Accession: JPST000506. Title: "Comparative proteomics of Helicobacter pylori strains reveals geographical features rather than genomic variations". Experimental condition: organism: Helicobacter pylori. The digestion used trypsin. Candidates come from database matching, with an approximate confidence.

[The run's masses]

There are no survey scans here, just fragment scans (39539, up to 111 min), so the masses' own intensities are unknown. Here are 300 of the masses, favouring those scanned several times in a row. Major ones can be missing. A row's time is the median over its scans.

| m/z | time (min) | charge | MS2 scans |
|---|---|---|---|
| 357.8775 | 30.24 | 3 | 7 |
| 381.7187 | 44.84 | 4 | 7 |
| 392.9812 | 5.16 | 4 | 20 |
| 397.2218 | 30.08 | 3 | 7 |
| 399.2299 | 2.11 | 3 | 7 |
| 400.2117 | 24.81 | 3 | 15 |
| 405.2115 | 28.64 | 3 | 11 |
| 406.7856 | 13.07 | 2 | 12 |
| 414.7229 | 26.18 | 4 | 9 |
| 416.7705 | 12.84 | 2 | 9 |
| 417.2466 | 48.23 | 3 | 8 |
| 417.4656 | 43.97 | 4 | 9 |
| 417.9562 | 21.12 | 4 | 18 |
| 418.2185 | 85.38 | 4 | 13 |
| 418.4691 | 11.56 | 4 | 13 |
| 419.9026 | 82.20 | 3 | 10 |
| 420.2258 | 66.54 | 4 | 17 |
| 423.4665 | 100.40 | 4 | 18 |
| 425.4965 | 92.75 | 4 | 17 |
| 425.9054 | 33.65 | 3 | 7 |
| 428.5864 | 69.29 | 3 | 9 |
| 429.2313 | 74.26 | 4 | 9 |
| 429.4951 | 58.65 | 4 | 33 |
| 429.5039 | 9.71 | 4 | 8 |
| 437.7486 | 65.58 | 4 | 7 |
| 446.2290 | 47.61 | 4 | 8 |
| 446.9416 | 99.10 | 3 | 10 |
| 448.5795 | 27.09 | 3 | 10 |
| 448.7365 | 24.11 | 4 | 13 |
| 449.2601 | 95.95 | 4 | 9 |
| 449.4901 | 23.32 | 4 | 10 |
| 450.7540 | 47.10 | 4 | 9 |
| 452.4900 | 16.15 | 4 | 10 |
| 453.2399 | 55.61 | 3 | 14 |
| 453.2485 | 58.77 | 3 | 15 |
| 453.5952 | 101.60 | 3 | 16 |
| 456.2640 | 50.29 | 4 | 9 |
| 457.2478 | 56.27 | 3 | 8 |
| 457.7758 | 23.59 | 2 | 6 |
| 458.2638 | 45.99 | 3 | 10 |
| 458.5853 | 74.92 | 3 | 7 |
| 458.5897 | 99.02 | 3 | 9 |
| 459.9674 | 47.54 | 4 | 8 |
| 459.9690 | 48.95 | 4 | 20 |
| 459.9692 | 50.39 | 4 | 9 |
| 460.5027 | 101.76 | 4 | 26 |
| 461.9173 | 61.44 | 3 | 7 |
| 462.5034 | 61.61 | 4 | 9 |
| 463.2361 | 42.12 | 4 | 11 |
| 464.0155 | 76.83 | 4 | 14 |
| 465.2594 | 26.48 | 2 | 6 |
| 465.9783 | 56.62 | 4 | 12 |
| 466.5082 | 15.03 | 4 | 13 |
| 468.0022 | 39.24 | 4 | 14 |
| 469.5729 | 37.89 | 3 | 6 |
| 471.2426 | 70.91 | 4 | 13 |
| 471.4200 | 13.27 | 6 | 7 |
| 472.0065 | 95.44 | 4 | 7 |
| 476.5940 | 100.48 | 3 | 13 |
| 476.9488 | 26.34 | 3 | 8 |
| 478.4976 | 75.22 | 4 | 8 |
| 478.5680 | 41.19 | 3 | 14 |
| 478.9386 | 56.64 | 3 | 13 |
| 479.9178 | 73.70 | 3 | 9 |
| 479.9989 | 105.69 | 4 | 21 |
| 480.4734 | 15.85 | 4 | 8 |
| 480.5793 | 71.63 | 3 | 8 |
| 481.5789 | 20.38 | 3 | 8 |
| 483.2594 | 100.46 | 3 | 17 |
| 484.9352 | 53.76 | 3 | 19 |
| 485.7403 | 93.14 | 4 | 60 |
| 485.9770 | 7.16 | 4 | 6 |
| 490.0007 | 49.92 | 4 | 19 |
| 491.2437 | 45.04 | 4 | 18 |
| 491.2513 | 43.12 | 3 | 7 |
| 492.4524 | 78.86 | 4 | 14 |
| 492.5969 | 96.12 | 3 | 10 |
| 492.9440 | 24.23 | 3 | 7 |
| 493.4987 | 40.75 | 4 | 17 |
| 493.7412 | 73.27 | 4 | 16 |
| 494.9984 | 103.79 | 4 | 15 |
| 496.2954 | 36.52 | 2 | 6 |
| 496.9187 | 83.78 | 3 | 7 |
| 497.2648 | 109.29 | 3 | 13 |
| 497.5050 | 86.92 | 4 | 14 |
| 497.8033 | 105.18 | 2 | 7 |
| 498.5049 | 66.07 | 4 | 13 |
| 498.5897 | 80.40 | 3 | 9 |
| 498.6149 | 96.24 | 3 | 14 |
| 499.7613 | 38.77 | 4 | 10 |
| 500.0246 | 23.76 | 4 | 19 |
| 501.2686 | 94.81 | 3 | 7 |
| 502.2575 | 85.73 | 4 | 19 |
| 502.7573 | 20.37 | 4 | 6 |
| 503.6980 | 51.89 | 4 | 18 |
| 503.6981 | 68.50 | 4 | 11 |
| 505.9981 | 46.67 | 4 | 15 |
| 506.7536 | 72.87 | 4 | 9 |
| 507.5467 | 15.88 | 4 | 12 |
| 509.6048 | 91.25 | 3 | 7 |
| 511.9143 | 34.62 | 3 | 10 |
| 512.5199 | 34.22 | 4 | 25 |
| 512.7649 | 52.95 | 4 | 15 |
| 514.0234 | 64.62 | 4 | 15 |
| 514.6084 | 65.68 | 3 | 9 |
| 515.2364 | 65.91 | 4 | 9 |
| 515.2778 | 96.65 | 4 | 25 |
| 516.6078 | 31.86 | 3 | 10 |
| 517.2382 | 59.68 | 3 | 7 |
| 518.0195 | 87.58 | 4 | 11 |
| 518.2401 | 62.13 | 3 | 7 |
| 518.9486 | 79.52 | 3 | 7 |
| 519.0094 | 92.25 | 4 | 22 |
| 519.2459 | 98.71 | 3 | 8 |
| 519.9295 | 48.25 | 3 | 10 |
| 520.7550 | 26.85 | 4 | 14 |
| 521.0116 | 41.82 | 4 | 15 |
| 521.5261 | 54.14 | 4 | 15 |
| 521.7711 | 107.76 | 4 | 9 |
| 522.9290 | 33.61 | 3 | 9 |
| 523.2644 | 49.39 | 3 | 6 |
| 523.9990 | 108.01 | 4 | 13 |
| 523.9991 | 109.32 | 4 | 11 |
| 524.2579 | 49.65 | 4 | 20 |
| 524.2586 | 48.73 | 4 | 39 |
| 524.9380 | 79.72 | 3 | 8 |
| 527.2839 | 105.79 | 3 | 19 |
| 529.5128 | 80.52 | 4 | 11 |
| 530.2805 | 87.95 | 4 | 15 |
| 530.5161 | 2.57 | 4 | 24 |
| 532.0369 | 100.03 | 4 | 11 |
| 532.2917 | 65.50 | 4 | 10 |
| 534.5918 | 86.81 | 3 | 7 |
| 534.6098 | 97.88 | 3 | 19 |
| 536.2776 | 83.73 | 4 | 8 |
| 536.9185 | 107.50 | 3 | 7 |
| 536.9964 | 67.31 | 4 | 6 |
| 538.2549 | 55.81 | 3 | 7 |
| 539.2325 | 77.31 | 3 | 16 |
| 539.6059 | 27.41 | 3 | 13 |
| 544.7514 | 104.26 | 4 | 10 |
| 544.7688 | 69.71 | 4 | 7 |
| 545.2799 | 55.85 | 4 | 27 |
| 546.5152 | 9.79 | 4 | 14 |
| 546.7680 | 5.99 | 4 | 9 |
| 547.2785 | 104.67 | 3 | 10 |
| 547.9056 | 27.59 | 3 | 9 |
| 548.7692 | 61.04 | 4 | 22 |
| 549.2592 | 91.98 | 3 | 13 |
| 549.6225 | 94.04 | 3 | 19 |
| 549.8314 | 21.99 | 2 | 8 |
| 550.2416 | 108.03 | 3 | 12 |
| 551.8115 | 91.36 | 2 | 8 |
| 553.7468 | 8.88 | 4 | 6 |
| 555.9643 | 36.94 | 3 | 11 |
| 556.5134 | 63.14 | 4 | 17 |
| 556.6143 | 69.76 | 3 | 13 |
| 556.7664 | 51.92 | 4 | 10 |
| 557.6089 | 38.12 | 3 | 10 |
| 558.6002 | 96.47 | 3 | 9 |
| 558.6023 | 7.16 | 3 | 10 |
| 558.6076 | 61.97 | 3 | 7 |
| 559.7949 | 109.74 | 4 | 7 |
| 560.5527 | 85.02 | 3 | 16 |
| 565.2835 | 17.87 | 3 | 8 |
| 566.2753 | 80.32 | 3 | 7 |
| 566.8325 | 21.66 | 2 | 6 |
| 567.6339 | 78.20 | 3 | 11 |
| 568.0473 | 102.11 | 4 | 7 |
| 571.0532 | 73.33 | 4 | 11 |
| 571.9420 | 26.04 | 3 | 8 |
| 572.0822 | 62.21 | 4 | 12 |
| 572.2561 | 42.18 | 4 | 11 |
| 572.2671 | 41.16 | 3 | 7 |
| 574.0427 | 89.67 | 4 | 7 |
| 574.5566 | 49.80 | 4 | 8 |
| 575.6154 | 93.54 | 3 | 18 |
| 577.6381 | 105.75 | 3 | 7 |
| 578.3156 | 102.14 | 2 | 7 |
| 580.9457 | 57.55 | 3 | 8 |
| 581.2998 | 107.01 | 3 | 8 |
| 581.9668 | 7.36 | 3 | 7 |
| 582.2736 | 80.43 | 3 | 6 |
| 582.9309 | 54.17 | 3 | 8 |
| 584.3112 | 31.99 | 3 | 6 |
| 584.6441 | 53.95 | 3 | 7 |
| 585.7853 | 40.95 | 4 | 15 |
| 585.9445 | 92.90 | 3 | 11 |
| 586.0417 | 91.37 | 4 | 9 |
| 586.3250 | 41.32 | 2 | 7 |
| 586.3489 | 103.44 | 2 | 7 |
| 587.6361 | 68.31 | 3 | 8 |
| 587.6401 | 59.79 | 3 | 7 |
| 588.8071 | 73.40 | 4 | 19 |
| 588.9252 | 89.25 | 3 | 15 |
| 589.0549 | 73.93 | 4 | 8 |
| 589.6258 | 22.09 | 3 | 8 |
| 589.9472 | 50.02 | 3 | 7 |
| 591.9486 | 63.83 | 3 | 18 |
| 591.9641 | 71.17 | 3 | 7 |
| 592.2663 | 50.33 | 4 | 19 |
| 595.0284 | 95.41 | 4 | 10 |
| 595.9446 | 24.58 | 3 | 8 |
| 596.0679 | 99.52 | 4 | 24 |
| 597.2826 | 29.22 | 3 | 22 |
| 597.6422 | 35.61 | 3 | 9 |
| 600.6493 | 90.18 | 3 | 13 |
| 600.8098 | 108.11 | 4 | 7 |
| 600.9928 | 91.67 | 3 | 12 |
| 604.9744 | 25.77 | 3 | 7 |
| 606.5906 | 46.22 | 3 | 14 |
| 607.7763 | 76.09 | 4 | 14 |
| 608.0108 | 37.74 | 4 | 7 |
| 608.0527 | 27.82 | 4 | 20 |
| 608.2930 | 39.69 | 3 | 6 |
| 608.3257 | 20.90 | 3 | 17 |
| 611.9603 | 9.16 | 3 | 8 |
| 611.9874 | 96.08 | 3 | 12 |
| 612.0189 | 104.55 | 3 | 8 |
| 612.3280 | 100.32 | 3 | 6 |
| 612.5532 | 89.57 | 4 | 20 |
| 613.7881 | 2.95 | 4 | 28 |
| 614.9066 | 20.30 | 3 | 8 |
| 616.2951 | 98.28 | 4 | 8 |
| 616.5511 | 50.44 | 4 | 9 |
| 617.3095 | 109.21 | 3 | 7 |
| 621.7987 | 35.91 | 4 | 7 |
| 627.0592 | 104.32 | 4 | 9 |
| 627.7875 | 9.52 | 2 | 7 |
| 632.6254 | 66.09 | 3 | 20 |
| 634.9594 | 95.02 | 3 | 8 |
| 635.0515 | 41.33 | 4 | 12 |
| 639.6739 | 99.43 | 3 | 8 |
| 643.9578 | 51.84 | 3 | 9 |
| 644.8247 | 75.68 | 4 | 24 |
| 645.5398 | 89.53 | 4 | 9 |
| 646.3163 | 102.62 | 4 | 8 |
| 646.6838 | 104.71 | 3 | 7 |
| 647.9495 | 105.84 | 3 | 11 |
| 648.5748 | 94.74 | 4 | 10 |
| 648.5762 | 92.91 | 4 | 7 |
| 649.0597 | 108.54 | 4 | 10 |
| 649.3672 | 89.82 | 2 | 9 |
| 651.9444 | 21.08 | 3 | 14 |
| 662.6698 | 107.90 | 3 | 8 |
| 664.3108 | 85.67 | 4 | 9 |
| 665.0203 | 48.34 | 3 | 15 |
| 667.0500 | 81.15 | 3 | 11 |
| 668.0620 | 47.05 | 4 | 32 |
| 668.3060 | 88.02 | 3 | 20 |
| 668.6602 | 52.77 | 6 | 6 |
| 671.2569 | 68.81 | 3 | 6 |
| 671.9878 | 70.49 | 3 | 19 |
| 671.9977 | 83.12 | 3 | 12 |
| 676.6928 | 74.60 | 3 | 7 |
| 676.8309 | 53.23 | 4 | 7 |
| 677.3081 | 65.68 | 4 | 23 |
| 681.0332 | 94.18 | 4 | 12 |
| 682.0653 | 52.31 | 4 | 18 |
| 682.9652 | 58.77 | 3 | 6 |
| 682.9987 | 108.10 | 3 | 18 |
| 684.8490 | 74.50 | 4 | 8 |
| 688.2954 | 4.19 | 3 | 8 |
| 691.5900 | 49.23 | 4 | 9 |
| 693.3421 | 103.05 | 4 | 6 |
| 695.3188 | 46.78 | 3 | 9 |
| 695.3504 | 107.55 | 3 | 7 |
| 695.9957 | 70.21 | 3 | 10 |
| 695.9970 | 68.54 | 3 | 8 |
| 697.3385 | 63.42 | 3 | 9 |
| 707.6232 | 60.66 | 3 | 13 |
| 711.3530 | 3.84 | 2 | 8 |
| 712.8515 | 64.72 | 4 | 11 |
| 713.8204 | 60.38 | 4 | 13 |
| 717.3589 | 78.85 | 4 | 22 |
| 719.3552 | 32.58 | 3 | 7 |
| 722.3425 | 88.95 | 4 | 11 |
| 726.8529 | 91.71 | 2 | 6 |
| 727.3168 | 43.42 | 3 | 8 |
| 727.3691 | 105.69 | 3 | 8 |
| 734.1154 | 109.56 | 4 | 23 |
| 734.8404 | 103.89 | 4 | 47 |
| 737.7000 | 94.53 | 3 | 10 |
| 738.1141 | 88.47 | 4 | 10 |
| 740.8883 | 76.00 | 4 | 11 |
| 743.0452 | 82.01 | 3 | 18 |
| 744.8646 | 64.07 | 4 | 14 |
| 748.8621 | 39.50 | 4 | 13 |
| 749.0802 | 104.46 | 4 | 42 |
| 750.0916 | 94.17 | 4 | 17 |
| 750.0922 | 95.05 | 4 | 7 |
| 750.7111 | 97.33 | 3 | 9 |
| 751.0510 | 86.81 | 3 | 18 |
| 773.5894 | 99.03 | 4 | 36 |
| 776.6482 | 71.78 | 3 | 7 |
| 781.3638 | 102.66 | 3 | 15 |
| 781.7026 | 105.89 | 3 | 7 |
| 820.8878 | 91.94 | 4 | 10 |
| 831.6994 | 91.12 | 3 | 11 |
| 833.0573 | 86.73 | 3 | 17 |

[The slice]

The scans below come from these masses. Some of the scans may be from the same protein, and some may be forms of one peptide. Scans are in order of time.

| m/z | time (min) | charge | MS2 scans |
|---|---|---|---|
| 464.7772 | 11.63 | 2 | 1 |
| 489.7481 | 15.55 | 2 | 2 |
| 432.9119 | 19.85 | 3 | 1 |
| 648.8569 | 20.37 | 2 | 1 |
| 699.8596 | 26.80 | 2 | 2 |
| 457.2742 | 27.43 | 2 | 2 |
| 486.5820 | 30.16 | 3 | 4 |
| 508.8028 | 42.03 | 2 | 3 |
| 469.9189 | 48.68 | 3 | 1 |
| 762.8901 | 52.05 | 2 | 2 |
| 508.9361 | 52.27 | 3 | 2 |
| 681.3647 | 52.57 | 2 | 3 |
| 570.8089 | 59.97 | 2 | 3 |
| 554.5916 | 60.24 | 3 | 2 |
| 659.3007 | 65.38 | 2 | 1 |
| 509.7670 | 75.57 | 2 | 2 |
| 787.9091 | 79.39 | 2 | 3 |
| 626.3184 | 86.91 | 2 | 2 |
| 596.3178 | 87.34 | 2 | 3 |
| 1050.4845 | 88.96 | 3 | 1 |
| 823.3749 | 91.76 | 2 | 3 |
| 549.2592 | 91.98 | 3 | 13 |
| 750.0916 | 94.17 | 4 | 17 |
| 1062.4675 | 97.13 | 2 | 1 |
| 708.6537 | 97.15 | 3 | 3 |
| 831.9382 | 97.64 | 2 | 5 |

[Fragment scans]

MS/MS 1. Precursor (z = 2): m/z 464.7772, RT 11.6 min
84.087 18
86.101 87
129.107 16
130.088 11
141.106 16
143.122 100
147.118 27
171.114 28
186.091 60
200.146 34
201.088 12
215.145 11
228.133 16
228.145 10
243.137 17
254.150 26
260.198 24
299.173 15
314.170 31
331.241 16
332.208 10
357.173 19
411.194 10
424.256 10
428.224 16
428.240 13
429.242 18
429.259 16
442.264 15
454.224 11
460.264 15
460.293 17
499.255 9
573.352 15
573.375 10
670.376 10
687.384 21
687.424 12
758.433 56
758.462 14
Peptide: GLANIEALK
ID confidence: low, 50%
Next best: GLANIEAIK (low, 50%)
I/L variants: identical fragment masses.
Protein: Bifunctional enzyme IspD/IspF (ispDF, A0A7K1NYU4)
Identified fragments (top candidate): 130.088 = y1-NH3 | 143.122 = a2 | 147.118 = y1 | 171.114 = b2 | 260.198 = y2 | 299.173 = internal LAN | 314.170 = internal IEA | 331.241 = y3 | 357.173 = internal NIE | 442.264 = y4-H2O | 460.264 = y4 | 573.352 = y5 | 670.376 = y6-NH3 | 687.384 = y6 | 758.433 = y7

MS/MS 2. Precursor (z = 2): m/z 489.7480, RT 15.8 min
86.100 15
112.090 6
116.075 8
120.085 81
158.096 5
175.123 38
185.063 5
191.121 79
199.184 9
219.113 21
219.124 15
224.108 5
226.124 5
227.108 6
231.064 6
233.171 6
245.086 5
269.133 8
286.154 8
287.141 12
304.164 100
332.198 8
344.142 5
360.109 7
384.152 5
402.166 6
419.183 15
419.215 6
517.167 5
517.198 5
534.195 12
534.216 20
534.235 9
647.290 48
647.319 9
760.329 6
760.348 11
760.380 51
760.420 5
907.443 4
Peptide: AFLLDDER
ID confidence: high, 99%
Next best: nothing close
Protein: NYN domain-containing protein (F7218_07025, A0A0L0PCN7)
Identified fragments: 112.090 = immonium R-NH3 | 158.096 = y1-NH3 | 175.123 = y1 | 191.121 = a2 | 219.113 = b2 | 231.064 = internal DD | 286.154 = y2-H2O | 287.141 = y2-NH3 | 304.164 = y2 | 332.198 = b3 | 344.142 = internal LDD | 360.109 = internal DDE | 402.166 = y3-NH3 | 419.183 = y3 | 517.198 = y4-NH3 | 534.216 = y4 | 647.290 = y5 | 760.380 = y6 | 907.443 = y7

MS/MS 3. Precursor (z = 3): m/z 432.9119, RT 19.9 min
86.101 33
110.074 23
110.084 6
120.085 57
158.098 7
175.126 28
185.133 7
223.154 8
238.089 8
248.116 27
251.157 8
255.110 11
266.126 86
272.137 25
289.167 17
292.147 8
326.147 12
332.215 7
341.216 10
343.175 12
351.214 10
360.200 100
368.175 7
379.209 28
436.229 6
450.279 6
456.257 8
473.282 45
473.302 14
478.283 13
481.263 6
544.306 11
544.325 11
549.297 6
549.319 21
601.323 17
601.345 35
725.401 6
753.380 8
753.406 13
Peptide: GAHIVAFGALANR
ID confidence: high, 99%
Next best: nothing close
Protein: a variant or close relative of Orotate phosphoribosyltransferase (pyrE, A0A1A9HBE0)
Identified fragments: 110.074 = immonium H | 158.098 = y1-NH3 | 185.133 = internal AL | 223.154 = internal HI-CO | 248.116 = b3-H2O | 251.157 = internal HI | 266.126 = b3 | 272.137 = y2-NH3 | 289.167 = y2 | 343.175 = y3-NH3 | 351.214 = a4 | 360.200 = y3 | 379.209 = b4 | 450.279 = a5 | 456.257 = y4-NH3 | 473.282 = y4 | 478.283 = b5 | 544.325 = y5 | 549.319 = b6 | 601.345 = y6 | 753.406 = b8

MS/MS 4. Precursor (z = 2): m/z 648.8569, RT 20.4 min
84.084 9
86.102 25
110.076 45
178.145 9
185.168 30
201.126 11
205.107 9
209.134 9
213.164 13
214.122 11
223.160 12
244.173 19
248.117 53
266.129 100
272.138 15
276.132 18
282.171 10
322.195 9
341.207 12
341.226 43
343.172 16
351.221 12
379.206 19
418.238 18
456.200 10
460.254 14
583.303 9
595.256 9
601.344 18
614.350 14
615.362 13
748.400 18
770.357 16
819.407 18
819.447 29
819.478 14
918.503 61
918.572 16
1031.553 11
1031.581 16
The same neutral mass as scan 3, at another charge. Shared peaks include that scan's b3, b4 and y6.
Peptide: GAHIVAFGALANR
ID confidence: fairly high, 90%
Next best: nothing close
Protein: a variant or close relative of Orotate phosphoribosyltransferase (pyrE, A0A1A9HBE0)
Identified fragments: 248.117 = b3-H2O | 266.129 = b3 | 272.138 = y2-NH3 | 276.132 = internal AFG | 343.172 = y3-NH3 | 379.206 = b4 | 460.254 = b5-H2O | 601.344 = y6 | 748.400 = y7 | 819.447 = y8 | 918.503 = y9 | 1031.581 = y10

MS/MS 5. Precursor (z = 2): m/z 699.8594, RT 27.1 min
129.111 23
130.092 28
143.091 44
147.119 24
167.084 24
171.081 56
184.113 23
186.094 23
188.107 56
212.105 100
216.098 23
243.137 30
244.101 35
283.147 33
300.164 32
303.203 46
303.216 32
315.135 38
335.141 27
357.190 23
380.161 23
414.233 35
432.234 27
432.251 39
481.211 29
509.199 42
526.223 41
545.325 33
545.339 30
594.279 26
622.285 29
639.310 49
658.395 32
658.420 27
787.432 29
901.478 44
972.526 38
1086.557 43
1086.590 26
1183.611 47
Peptide: NTPNANEIIEGVK
ID confidence: high, 99%
Next best: nothing close
Protein: DNA topoisomerase 1 (topA, A0A7K1NZI5)
Identified fragments: 188.107 = a2 | 216.098 = b2 | 303.203 = y3 | 315.135 = internal ANE | 414.233 = y4-H2O | 432.251 = y4 | 481.211 = b5-NH3 | 526.223 = internal PNANE | 545.325 = y5 | 594.279 = b6-H2O | 639.310 = internal PNANEI | 658.420 = y6 | 787.432 = y7 | 901.478 = y8 | 972.526 = y9 | 1086.590 = y10 | 1183.611 = y11

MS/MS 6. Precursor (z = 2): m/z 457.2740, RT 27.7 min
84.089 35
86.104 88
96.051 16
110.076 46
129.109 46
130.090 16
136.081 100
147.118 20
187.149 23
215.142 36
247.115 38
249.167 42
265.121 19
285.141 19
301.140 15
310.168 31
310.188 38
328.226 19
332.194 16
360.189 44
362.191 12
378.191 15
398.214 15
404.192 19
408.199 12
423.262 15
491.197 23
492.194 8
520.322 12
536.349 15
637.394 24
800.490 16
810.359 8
Peptide: LYTLIYK
ID confidence: high, 99%
Next best: nothing close
Protein: DNA topoisomerase 1 (topA, A0A7K1NZI5)
Identified fragments: 130.090 = y1-NH3 | 147.118 = y1 | 249.167 = a2 | 310.168 = y2 | 310.188 = y5-H2O^2 | 328.226 = internal TLI | 360.189 = b3-H2O | 378.191 = b3 | 423.262 = y3 | 536.349 = y4 | 637.394 = y5

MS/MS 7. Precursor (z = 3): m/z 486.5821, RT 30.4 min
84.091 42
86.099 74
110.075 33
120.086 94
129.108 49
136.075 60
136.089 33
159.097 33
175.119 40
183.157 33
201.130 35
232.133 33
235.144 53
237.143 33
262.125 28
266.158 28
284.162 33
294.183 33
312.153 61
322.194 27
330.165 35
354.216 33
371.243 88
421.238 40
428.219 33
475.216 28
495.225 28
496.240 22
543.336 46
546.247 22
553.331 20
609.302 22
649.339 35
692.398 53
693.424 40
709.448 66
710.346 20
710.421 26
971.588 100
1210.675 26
Peptide: no peptide assigned

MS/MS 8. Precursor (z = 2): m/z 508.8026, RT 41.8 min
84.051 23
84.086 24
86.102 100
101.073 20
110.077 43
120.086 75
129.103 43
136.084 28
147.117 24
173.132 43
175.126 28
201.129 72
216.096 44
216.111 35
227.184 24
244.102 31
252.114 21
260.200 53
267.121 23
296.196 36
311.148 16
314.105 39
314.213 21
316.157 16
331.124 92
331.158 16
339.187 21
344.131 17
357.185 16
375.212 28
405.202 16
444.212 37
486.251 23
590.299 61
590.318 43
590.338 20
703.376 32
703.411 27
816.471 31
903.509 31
Peptide: LSLLSQDLK
ID confidence: high, 99%
Next best: nothing close
Protein: NYN domain-containing protein (F7218_07025, A0A0L0PCN7)
Identified fragments: 101.073 = immonium Q | 129.103 = y1-H2O | 147.117 = y1 | 173.132 = a2 | 201.129 = b2 | 260.200 = y2 | 296.196 = b3-H2O | 314.213 = b3 | 331.124 = internal SQD | 357.185 = internal QDL | 375.212 = y3 | 444.212 = internal LSQD | 486.251 = y4-NH3 | 590.318 = y5 | 703.411 = y6 | 816.471 = y7 | 903.509 = y8

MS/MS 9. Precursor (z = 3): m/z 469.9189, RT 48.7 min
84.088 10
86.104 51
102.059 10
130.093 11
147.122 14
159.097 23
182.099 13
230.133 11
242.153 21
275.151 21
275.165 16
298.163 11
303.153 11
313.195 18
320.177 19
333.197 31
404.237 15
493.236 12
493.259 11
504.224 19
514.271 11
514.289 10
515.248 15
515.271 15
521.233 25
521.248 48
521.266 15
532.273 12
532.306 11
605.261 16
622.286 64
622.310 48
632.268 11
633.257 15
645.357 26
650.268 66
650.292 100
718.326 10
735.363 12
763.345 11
Peptide: RYSNELLQAWK
ID confidence: high, 99%
Next best: nothing close
Protein: Biopolymer transporter (exbB2, A0A1A9H7V2) (or a close relative)
Identified fragments: 102.059 = immonium E | 242.153 = internal LQ | 303.153 = b2-NH3 | 320.177 = b2 | 333.197 = y2 | 404.237 = y3 | 493.259 = a4 | 504.224 = b4-NH3 | 514.271 = y4-H2O | 515.271 = y4-NH3 | 521.248 = b4 | 532.273 = y4 | 622.310 = b10-H2O^2 | 632.268 = b5-H2O | 633.257 = b5-NH3 | 645.357 = y5 | 650.292 = b5 | 763.345 = b6

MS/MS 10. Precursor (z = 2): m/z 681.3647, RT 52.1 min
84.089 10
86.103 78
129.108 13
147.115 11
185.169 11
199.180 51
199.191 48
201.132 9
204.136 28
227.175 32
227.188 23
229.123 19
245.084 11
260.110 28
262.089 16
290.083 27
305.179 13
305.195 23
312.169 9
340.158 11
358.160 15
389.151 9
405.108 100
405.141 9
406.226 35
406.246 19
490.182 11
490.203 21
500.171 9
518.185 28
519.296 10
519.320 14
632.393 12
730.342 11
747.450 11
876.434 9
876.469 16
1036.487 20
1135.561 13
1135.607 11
Peptide: ILVC[Carbamidomethyl]EDIITTGK
ID confidence: high, 99%
Next best: nothing close
Protein: Orotate phosphoribosyltransferase (pyrE, A0A1A9HBE0)
Identified fragments: 147.115 = y1 | 199.180 = a2 | 204.136 = y2 | 227.175 = b2 | 305.179 = y3 | 358.160 = internal EDI | 389.151 = internal VC[Carbamidomethyl]E | 405.108 = internal C[Carbamidomethyl]ED | 406.226 = y4 | 518.185 = internal C[Carbamidomethyl]EDI | 519.320 = y5 | 632.393 = y6 | 730.342 = b6 | 747.450 = y7 | 876.469 = y8 | 1036.487 = y9 | 1135.561 = y10

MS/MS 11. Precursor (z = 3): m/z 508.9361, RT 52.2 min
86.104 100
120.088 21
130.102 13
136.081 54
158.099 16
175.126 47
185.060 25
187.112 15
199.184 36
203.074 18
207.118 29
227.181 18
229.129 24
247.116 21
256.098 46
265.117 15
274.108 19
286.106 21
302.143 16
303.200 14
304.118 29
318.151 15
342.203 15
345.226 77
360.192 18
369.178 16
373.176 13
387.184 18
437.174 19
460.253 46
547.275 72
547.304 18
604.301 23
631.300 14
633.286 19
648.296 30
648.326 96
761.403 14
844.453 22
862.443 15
Peptide: IIDSAYTLTSDVAR
ID confidence: low, 50%
Next best: IIDSAYTITSDVAR (low, 50%)
I/L variants: identical fragment masses.
Protein: Bifunctional enzyme IspD/IspF (ispDF, A0A7K1NYU4)
Identified fragments (top candidate): 175.126 = y1 | 199.184 = a2 | 227.181 = b2 | 229.129 = y2-NH3 | 256.098 = internal DSA-H2O | 265.117 = internal YT | 274.108 = internal DSA | 286.106 = internal TSD-H2O | 304.118 = internal TSD | 342.203 = b3 | 345.226 = y3 | 373.176 = internal SDVA | 387.184 = internal IDSA | 437.174 = internal DSAY | 460.253 = y4 | 547.275 = y5 | 631.300 = y6-NH3 | 648.326 = y6 | 761.403 = y7 | 844.453 = y8-H2O | 862.443 = y8

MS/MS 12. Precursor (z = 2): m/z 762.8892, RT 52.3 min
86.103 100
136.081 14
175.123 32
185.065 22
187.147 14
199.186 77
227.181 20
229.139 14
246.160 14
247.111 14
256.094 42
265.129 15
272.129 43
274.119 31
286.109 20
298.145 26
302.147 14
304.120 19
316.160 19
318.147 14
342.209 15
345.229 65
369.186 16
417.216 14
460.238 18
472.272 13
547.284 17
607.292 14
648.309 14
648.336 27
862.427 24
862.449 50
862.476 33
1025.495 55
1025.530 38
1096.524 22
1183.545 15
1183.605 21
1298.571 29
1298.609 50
Peptide: IIDSAYTLTSDVAR
ID confidence: low, 50%
Next best: IIDSAYTITSDVAR (low, 50%)
I/L variants: identical fragment masses.
Protein: Bifunctional enzyme IspD/IspF (ispDF, A0A7K1NYU4)
Identified fragments (top candidate): 175.123 = y1 | 199.186 = a2 | 227.181 = b2 | 229.139 = y2-NH3 | 246.160 = y2 | 286.109 = internal TSD-H2O | 304.120 = internal TSD | 342.209 = b3 | 345.229 = y3 | 460.238 = y4 | 547.284 = y5 | 648.336 = y6 | 862.476 = y8 | 1025.530 = y9 | 1096.524 = y10 | 1183.605 = y11 | 1298.609 = y12

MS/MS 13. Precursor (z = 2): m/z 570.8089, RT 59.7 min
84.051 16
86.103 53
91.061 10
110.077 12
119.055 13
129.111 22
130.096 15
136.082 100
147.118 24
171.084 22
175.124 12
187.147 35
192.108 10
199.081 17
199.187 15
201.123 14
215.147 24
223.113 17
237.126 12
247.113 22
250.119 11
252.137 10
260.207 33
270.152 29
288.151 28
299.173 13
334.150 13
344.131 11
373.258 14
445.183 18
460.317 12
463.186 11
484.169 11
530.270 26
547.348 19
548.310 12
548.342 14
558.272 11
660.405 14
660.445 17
Peptide: ESYTISSIIK
ID confidence: fairly high, 90%
Next best: nothing close
Protein: DNA topoisomerase 1 (topA, A0A7K1NZI5)
Identified fragments: 147.118 = y1 | 199.081 = b2-H2O | 260.207 = y2 | 460.317 = y4 | 463.186 = b4-H2O | 547.348 = y5 | 548.342 = y5 isotope | 660.445 = y6

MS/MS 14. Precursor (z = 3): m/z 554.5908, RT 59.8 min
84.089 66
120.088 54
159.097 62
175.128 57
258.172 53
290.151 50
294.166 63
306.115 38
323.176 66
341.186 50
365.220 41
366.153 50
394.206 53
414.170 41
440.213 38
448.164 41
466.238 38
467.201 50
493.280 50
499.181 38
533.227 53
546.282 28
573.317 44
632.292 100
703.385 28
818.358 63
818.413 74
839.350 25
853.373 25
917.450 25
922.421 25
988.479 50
Peptide: M[Oxidation]SAPDGVAVWVNEDR
ID confidence: high, 99%
Next best: nothing close
Protein: 4Fe-4S dicluster domain-containing protein (EC547_02945, A0A024C430)
Identified fragments: 290.151 = y2 | 306.115 = b3 | 440.213 = internal PDGVA | 533.227 = y4 | 632.292 = y5 | 818.358 = y6 | 917.450 = y7 | 988.479 = y8

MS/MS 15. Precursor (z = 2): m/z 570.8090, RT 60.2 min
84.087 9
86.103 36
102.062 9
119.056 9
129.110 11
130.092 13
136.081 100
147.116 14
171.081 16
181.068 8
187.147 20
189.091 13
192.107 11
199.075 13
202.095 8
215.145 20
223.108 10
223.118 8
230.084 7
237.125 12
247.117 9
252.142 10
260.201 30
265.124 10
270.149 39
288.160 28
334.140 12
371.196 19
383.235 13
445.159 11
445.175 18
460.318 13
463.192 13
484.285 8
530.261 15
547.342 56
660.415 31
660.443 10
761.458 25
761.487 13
The same precursor as scan 13. The peaks in common include that scan's y1, y2, y4, y5 and y6.
Peptide: ESYTISSIIK
ID confidence: high, 99%
Next best: nothing close
Protein: DNA topoisomerase 1 (topA, A0A7K1NZI5)
Identified fragments: 130.092 = y1-NH3 | 147.116 = y1 | 189.091 = a2 | 199.075 = b2-H2O | 260.201 = y2 | 270.149 = internal ISS-H2O | 288.160 = internal ISS | 460.318 = y4 | 463.192 = b4-H2O | 547.342 = y5 | 660.443 = y6 | 761.487 = y7

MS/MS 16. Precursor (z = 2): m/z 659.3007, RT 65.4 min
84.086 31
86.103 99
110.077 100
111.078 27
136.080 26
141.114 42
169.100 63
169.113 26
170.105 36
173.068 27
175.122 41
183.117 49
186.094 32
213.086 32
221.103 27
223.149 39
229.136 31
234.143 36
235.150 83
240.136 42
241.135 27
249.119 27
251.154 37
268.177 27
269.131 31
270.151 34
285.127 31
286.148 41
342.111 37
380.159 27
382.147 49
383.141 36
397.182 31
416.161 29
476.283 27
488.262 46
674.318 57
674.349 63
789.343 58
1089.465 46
Peptide: IDGGWDWGNAAR
ID confidence: high, 99%
Next best: nothing close
Protein: Vacuolating cytotoxin autotransporter (vacA, Q9ZHV0)
Identified fragments: 175.122 = y1 | 229.136 = y2-NH3 | 286.148 = b3 | 488.262 = y5 | 674.349 = y6 | 789.343 = y7 | 1089.465 = y10

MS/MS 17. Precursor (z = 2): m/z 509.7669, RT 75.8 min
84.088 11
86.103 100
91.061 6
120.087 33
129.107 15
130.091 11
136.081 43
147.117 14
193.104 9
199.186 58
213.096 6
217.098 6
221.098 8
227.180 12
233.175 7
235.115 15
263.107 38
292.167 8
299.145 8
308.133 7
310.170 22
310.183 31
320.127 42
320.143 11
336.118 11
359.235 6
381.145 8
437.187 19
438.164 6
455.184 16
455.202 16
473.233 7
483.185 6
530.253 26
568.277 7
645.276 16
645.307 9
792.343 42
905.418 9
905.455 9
Peptide: LLFDGYYK
ID confidence: high, 99%
Next best: nothing close
Protein: DNA topoisomerase 1 (topA, A0A7K1NZI5)
Identified fragments: 310.170 = y2 | 336.118 = internal DGY | 473.233 = y3 | 483.185 = internal FDGY | 530.253 = y4 | 645.276 = y5 | 792.343 = y6 | 905.418 = y7

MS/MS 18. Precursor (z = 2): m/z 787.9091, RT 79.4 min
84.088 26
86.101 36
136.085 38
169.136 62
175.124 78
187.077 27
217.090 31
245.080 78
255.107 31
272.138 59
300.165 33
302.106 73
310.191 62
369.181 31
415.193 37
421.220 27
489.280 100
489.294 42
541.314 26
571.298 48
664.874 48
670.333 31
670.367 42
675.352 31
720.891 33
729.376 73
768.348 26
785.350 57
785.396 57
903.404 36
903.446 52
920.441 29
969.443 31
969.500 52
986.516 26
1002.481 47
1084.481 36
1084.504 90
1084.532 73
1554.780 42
Peptide: DEGLRVDIADLSNR selected as M+2
ID confidence: high, 99%
Next best: nothing close
Protein: NYN domain-containing protein (F7218_07025, A0A0L0PCN7)
Identified fragments: 86.101 = immonium L/I | 175.124 = y1 | 187.077 = internal EG | 217.090 = a2 | 245.080 = b2 | 272.138 = y2-NH3 | 302.106 = b3 | 415.193 = b4 | 489.280 = y4 | 571.298 = b5 | 664.874 = y12^2 | 670.367 = b6 | 675.352 = y6 | 720.891 = y13-NH3^2 | 729.376 = y13^2 | 768.348 = b7-NH3 | 785.396 = b7 | 903.446 = y8 | 969.500 = b9 | 1084.532 = b10

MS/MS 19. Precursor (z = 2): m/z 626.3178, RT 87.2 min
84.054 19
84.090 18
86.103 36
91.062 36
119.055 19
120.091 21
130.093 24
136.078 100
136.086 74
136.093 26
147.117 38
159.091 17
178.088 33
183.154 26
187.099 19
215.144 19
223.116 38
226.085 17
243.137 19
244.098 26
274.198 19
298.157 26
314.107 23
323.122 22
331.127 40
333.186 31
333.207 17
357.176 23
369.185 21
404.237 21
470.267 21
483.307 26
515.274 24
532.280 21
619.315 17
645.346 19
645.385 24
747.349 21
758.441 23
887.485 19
Peptide: YSNELLQAWK
ID confidence: high, 99%
Next best: nothing close
Protein: Biopolymer transporter (exbB2, A0A1A9H7V2) (or a close relative)
Identified fragments: 136.078 = immonium Y | 147.117 = y1 | 159.091 = immonium W | 333.186 = y2 | 357.176 = internal NEL | 404.237 = y3 | 532.280 = y4 | 645.385 = y5 | 758.441 = y6 | 887.485 = y7

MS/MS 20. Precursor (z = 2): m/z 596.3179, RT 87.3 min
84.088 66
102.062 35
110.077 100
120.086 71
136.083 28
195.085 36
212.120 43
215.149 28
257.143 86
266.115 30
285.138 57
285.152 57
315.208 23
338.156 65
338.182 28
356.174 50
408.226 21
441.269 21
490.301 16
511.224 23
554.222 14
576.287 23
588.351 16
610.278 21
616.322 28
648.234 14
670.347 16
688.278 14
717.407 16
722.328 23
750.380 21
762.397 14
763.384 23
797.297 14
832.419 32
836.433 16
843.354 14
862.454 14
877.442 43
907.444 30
Peptide: HFALFFNPAK
ID confidence: high, 99%
Next best: nothing close
Protein: Bifunctional enzyme IspD/IspF (ispDF, A0A7K1NYU4)
Identified fragments: 257.143 = a2 | 285.138 = b2 | 315.208 = y3 | 338.156 = b3-H2O | 356.174 = b3 | 408.226 = internal LFF | 616.322 = b5 | 763.384 = b6 | 836.433 = y7 | 877.442 = b7

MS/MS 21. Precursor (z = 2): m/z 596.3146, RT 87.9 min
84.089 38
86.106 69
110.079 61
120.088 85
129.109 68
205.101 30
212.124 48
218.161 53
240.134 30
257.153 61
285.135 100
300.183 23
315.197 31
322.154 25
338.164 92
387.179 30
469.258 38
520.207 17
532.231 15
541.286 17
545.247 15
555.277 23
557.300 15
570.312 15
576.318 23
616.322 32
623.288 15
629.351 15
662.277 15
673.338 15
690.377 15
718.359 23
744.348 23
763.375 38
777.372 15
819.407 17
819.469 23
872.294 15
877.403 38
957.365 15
The same precursor as scan 20. The peaks in common include scan 20's b2, b5 and b6.
Peptide: HFALFFNPAK
ID confidence: high, 99%
Next best: nothing close
Protein: Bifunctional enzyme IspD/IspF (ispDF, A0A7K1NYU4)
Identified fragments: 285.135 = b2 | 315.197 = y3 | 338.164 = b3-H2O | 469.258 = b4 | 576.318 = y5 | 616.322 = b5 | 763.375 = b6 | 819.469 = y7-NH3 | 877.403 = b7

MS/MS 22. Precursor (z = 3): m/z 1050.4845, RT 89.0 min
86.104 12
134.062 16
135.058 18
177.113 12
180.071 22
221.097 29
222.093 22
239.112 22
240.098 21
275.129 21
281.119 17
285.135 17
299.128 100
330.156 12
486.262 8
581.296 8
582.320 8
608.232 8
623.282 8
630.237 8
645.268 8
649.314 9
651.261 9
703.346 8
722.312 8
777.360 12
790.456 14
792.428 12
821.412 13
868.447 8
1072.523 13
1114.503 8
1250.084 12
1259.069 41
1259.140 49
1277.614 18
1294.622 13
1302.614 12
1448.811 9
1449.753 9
Peptide: no peptide assigned

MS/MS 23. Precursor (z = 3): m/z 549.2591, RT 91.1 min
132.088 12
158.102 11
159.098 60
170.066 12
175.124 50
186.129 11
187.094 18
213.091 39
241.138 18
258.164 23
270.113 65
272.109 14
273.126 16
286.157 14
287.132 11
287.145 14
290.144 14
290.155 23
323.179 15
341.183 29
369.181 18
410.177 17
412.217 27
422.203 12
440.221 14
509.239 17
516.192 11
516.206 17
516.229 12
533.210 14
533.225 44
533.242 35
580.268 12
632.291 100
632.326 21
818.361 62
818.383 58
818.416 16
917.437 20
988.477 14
Compared with scan 14, the neutral mass is about 16.00 Da lighter. Recurring here: that scan's y2, y4, y5, y7 and y8.
Peptide: MSAPDGVAVWVNEDR
ID confidence: high, 99%
Next best: nothing close
Protein: 4Fe-4S dicluster domain-containing protein (EC547_02945, A0A024C430)
Identified fragments: 175.124 = y1 | 272.109 = b3-H2O | 273.126 = y2-NH3 | 290.144 = y2 | 516.206 = y4-NH3 | 533.225 = y4 | 632.291 = y5 | 818.383 = y6 | 917.437 = y7 | 988.477 = y8

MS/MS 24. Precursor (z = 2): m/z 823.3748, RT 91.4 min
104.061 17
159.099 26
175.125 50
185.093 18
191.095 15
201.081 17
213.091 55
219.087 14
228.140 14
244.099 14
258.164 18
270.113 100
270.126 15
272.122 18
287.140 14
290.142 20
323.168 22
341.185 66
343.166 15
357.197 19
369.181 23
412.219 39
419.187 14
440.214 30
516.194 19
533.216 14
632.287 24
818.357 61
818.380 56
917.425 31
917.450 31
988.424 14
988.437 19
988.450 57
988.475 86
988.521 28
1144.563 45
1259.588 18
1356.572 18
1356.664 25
Same neutral mass as scan 23, in a different charge state and at about the same time. The peaks in common include scan 23's y1, y2, y4, y5, y6, y7 and y8.
Peptide: MSAPDGVAVWVNEDR
ID confidence: high, 99%
Next best: nothing close
Protein: 4Fe-4S dicluster domain-containing protein (EC547_02945, A0A024C430)
Identified fragments: 175.125 = y1 | 219.087 = b2 | 272.122 = internal DGV | 290.142 = y2 | 419.187 = y3 | 440.214 = internal PDGVA | 516.194 = y4-NH3 | 533.216 = y4 | 632.287 = y5 | 818.380 = y6 | 917.450 = y7 | 988.475 = y8 | 1144.563 = y10 | 1259.588 = y11 | 1356.664 = b13

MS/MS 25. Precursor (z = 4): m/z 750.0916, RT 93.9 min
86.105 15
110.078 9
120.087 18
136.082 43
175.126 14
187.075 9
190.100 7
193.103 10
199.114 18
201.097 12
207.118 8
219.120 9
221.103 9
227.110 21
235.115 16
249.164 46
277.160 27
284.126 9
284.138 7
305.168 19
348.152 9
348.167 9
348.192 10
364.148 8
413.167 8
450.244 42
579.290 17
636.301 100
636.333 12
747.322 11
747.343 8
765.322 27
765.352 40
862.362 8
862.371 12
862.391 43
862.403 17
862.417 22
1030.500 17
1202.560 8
Peptide: IYAEFAGYGESGDANHITAPAPEGEGAFR
ID confidence: fairly high, 90%
Next best: nothing close
Protein: 3-oxoacyl-[acyl-carrier-protein] synthase 2 (CV728_03280, A0A518YHC2)
Identified fragments: 187.075 = internal GE | 249.164 = a2 | 277.160 = b2 | 284.126 = internal PEG | 305.168 = y2-NH3 | 348.152 = internal AEF | 348.192 = b3 | 364.148 = internal YAE | 413.167 = internal PEGE | 450.244 = y4 | 579.290 = y5 | 636.301 = y6 | 747.343 = y7-H2O | 765.352 = y7 | 862.403 = y8 | 1030.500 = y10 | 1202.560 = y12

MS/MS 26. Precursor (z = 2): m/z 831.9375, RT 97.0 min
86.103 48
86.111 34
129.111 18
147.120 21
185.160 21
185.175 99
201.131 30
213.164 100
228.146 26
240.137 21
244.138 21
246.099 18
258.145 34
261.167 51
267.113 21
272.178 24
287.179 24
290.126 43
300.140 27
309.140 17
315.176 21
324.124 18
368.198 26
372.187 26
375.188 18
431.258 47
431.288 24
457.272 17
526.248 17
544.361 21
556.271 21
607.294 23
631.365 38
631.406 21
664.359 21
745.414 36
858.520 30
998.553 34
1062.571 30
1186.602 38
Peptide: IVVTGMGM[Oxidation]INSLGLNK
ID confidence: medium, 80%
Next best: IVVTGM[Oxidation]GMINSLGLNK (very low, 10%)
The fragments leave the site open.
Protein: 3-oxoacyl-[acyl-carrier-protein] synthase 2 (CV728_03280, A0A518YHC2)
Identified fragments (top candidate): 185.160 = a2 | 213.164 = b2 | 240.137 = internal VTG-H2O | 244.138 = y2-NH3 | 258.145 = internal VTG | 261.167 = y2 | 372.187 = internal NSLG | 431.258 = y4 | 544.361 = y5 | 631.365 = y6 | 745.414 = y7 | 858.520 = y8 | 1062.571 = y10

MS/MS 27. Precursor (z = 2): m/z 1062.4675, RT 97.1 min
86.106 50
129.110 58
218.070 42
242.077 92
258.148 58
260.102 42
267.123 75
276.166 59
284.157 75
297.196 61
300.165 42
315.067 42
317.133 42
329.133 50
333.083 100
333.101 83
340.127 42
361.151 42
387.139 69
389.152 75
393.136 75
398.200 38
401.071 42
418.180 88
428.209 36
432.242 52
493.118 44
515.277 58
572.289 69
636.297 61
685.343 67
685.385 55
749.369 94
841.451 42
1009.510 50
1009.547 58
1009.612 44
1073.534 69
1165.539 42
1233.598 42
Peptide: GC[Carbamidomethyl]DIC[Carbamidomethyl]VSVC[Carbamidomethyl]PAGVLGM[Oxidation]GVEK
ID confidence: fairly high, 90%
Next best: nothing close
Protein: 4Fe-4S dicluster domain-containing protein (EC547_02945, A0A024C430)
Identified fragments: 258.148 = y2-H2O | 276.166 = y2 | 315.067 = b3-H2O | 333.083 = b3 | 361.151 = internal GM[Oxidation]GV | 432.242 = y4 | 515.277 = y5-CH4SO | 636.297 = y6 | 685.385 = y7-CH4SO | 749.369 = y7 | 1009.547 = y11-CH4SO | 1073.534 = y11 | 1233.598 = y12

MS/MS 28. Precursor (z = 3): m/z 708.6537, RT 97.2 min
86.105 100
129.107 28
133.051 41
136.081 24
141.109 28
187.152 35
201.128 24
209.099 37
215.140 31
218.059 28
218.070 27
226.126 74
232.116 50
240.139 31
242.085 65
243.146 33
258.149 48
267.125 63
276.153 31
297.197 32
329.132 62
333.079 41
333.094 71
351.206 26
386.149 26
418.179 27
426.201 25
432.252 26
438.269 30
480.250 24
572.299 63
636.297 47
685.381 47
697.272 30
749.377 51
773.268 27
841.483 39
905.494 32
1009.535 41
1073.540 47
The same neutral mass as scan 27, in a different charge state and at about the same time. Shared peaks include that scan's b3, y4, y6, y7 and y11.
Peptide: GC[Carbamidomethyl]DIC[Carbamidomethyl]VSVC[Carbamidomethyl]PAGVLGM[Oxidation]GVEK
ID confidence: fairly high, 90%
Next best: nothing close
Protein: 4Fe-4S dicluster domain-containing protein (EC547_02945, A0A024C430)
Identified fragments: 218.059 = b2 | 258.149 = y2-H2O | 276.153 = y2 | 333.079 = b3 | 386.149 = internal C[Carbamidomethyl]PAG | 432.252 = y4 | 438.269 = internal PAGVL | 480.250 = y10-NH3^2 | 572.299 = y6-CH4SO | 636.297 = y6 | 685.381 = y7-CH4SO | 749.377 = y7 | 841.483 = y9-CH4SO | 905.494 = y9 | 1073.540 = y11

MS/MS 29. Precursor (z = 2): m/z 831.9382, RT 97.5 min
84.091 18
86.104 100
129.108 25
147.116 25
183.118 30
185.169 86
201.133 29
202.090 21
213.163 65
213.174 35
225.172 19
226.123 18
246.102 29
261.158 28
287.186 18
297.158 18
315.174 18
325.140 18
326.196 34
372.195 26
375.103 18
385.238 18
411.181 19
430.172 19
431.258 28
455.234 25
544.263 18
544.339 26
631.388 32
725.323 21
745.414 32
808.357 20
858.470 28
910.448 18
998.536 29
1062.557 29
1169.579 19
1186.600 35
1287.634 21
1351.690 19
Peptide: IVVTGMGM[Oxidation]INSLGLNK
ID confidence: fairly high, 90%
Next best: IVVTGM[Oxidation]GMINSLGLNK (very low, 10%)
The fragments leave the site open.
Protein: 3-oxoacyl-[acyl-carrier-protein] synthase 2 (CV728_03280, A0A518YHC2)
Identified fragments (top candidate): 147.116 = y1 | 185.169 = a2 | 213.163 = b2 | 261.158 = y2 | 431.258 = y4 | 544.339 = y5 | 631.388 = y6 | 745.414 = y7 | 858.470 = y8 | 1062.557 = y10 | 1351.690 = y13

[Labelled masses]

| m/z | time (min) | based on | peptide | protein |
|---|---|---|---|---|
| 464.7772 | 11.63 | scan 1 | GLANIEALK (I or L uncertain) | ispDF |
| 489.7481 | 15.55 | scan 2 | AFLLDDER | NYN domain-containing protein (A0A0L0PCN7) |
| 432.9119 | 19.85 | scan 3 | GAHIVAFGALANR | a variant or close relative of pyrE |
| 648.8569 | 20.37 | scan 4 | GAHIVAFGALANR | a variant or close relative of pyrE |
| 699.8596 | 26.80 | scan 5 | NTPNANEIIEGVK | topA |
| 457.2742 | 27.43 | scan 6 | LYTLIYK | topA |
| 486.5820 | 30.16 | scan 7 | unassigned | - |
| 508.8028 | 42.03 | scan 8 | LSLLSQDLK | NYN domain-containing protein (A0A0L0PCN7) |
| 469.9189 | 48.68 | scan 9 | RYSNELLQAWK | exbB2 (or a close relative) |
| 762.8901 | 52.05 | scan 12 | IIDSAYTLTSDVAR (I or L uncertain) | ispDF |
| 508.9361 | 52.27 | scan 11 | IIDSAYTLTSDVAR (I or L uncertain) | ispDF |
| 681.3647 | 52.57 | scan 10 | ILVC[Carbamidomethyl]EDIITTGK | pyrE |
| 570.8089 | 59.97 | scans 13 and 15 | ESYTISSIIK | topA |
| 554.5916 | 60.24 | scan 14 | M[Oxidation]SAPDGVAVWVNEDR | 4Fe-4S dicluster domain-containing protein (A0A024C430) |
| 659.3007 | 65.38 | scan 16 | IDGGWDWGNAAR | vacA |
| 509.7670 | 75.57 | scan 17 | LLFDGYYK | topA |
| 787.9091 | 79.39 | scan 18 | DEGLRVDIADLSNR selected as M+2 | NYN domain-containing protein (A0A0L0PCN7) |
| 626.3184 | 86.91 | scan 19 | YSNELLQAWK | exbB2 (or a close relative) |
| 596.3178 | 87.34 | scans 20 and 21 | HFALFFNPAK | ispDF |
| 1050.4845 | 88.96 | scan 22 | unassigned | - |
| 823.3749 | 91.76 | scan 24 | MSAPDGVAVWVNEDR | 4Fe-4S dicluster domain-containing protein (A0A024C430) |
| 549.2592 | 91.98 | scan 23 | MSAPDGVAVWVNEDR | 4Fe-4S dicluster domain-containing protein (A0A024C430) |
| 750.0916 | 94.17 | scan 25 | IYAEFAGYGESGDANHITAPAPEGEGAFR | 3-oxoacyl-[acyl-carrier-protein] synthase 2 (A0A518YHC2) |
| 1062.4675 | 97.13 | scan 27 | GC[Carbamidomethyl]DIC[Carbamidomethyl]VSVC[Carbamidomethyl]PAGVLGM[Oxidation]GVEK | 4Fe-4S dicluster domain-containing protein (A0A024C430) |
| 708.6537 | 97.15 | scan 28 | GC[Carbamidomethyl]DIC[Carbamidomethyl]VSVC[Carbamidomethyl]PAGVLGM[Oxidation]GVEK | 4Fe-4S dicluster domain-containing protein (A0A024C430) |
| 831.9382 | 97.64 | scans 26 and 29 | IVVTGMGM[Oxidation]INSLGLNK (site uncertain) | 3-oxoacyl-[acyl-carrier-protein] synthase 2 (A0A518YHC2) |

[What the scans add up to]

- Scans 1, 11, 12, 20 and 21: 3 peptides of Bifunctional enzyme IspD/IspF (ispDF, A0A7K1NYU4). These scans cover residues 120-142 and 236-245 of its 406 residues.
- Scans 2, 8 and 18: 3 peptides of NYN domain-containing protein (F7218_07025, A0A0L0PCN7). These scans cover residues 38-45 and 188-210 of its 241 residues.
- Scans 3, 4 and 10: 2 peptides of Orotate phosphoribosyltransferase (pyrE, A0A1A9HBE0) or of its close relatives.
- Scans 5, 6, 13, 15 and 17: 4 peptides of DNA topoisomerase 1 (topA, A0A7K1NZI5). These scans cover residues 234-243, 370-376, 409-416 and 650-662 of its 736 residues.
- Scans 9 and 19: 2 peptides of Biopolymer transporter (exbB2, A0A1A9H7V2). These scans cover residues 78-88 of its 192 residues. Each could also come from a close relative.
- Scans 14, 23, 24, 27 and 28: 2 peptides of 4Fe-4S dicluster domain-containing protein (EC547_02945, A0A024C430). These scans cover residues 4-18 and 21-40 of its 113 residues.
- Scans 25, 26 and 29: 2 peptides of 3-oxoacyl-[acyl-carrier-protein] synthase 2 (CV728_03280, A0A518YHC2). These scans cover residues 4-19 and 257-285 of its 412 residues.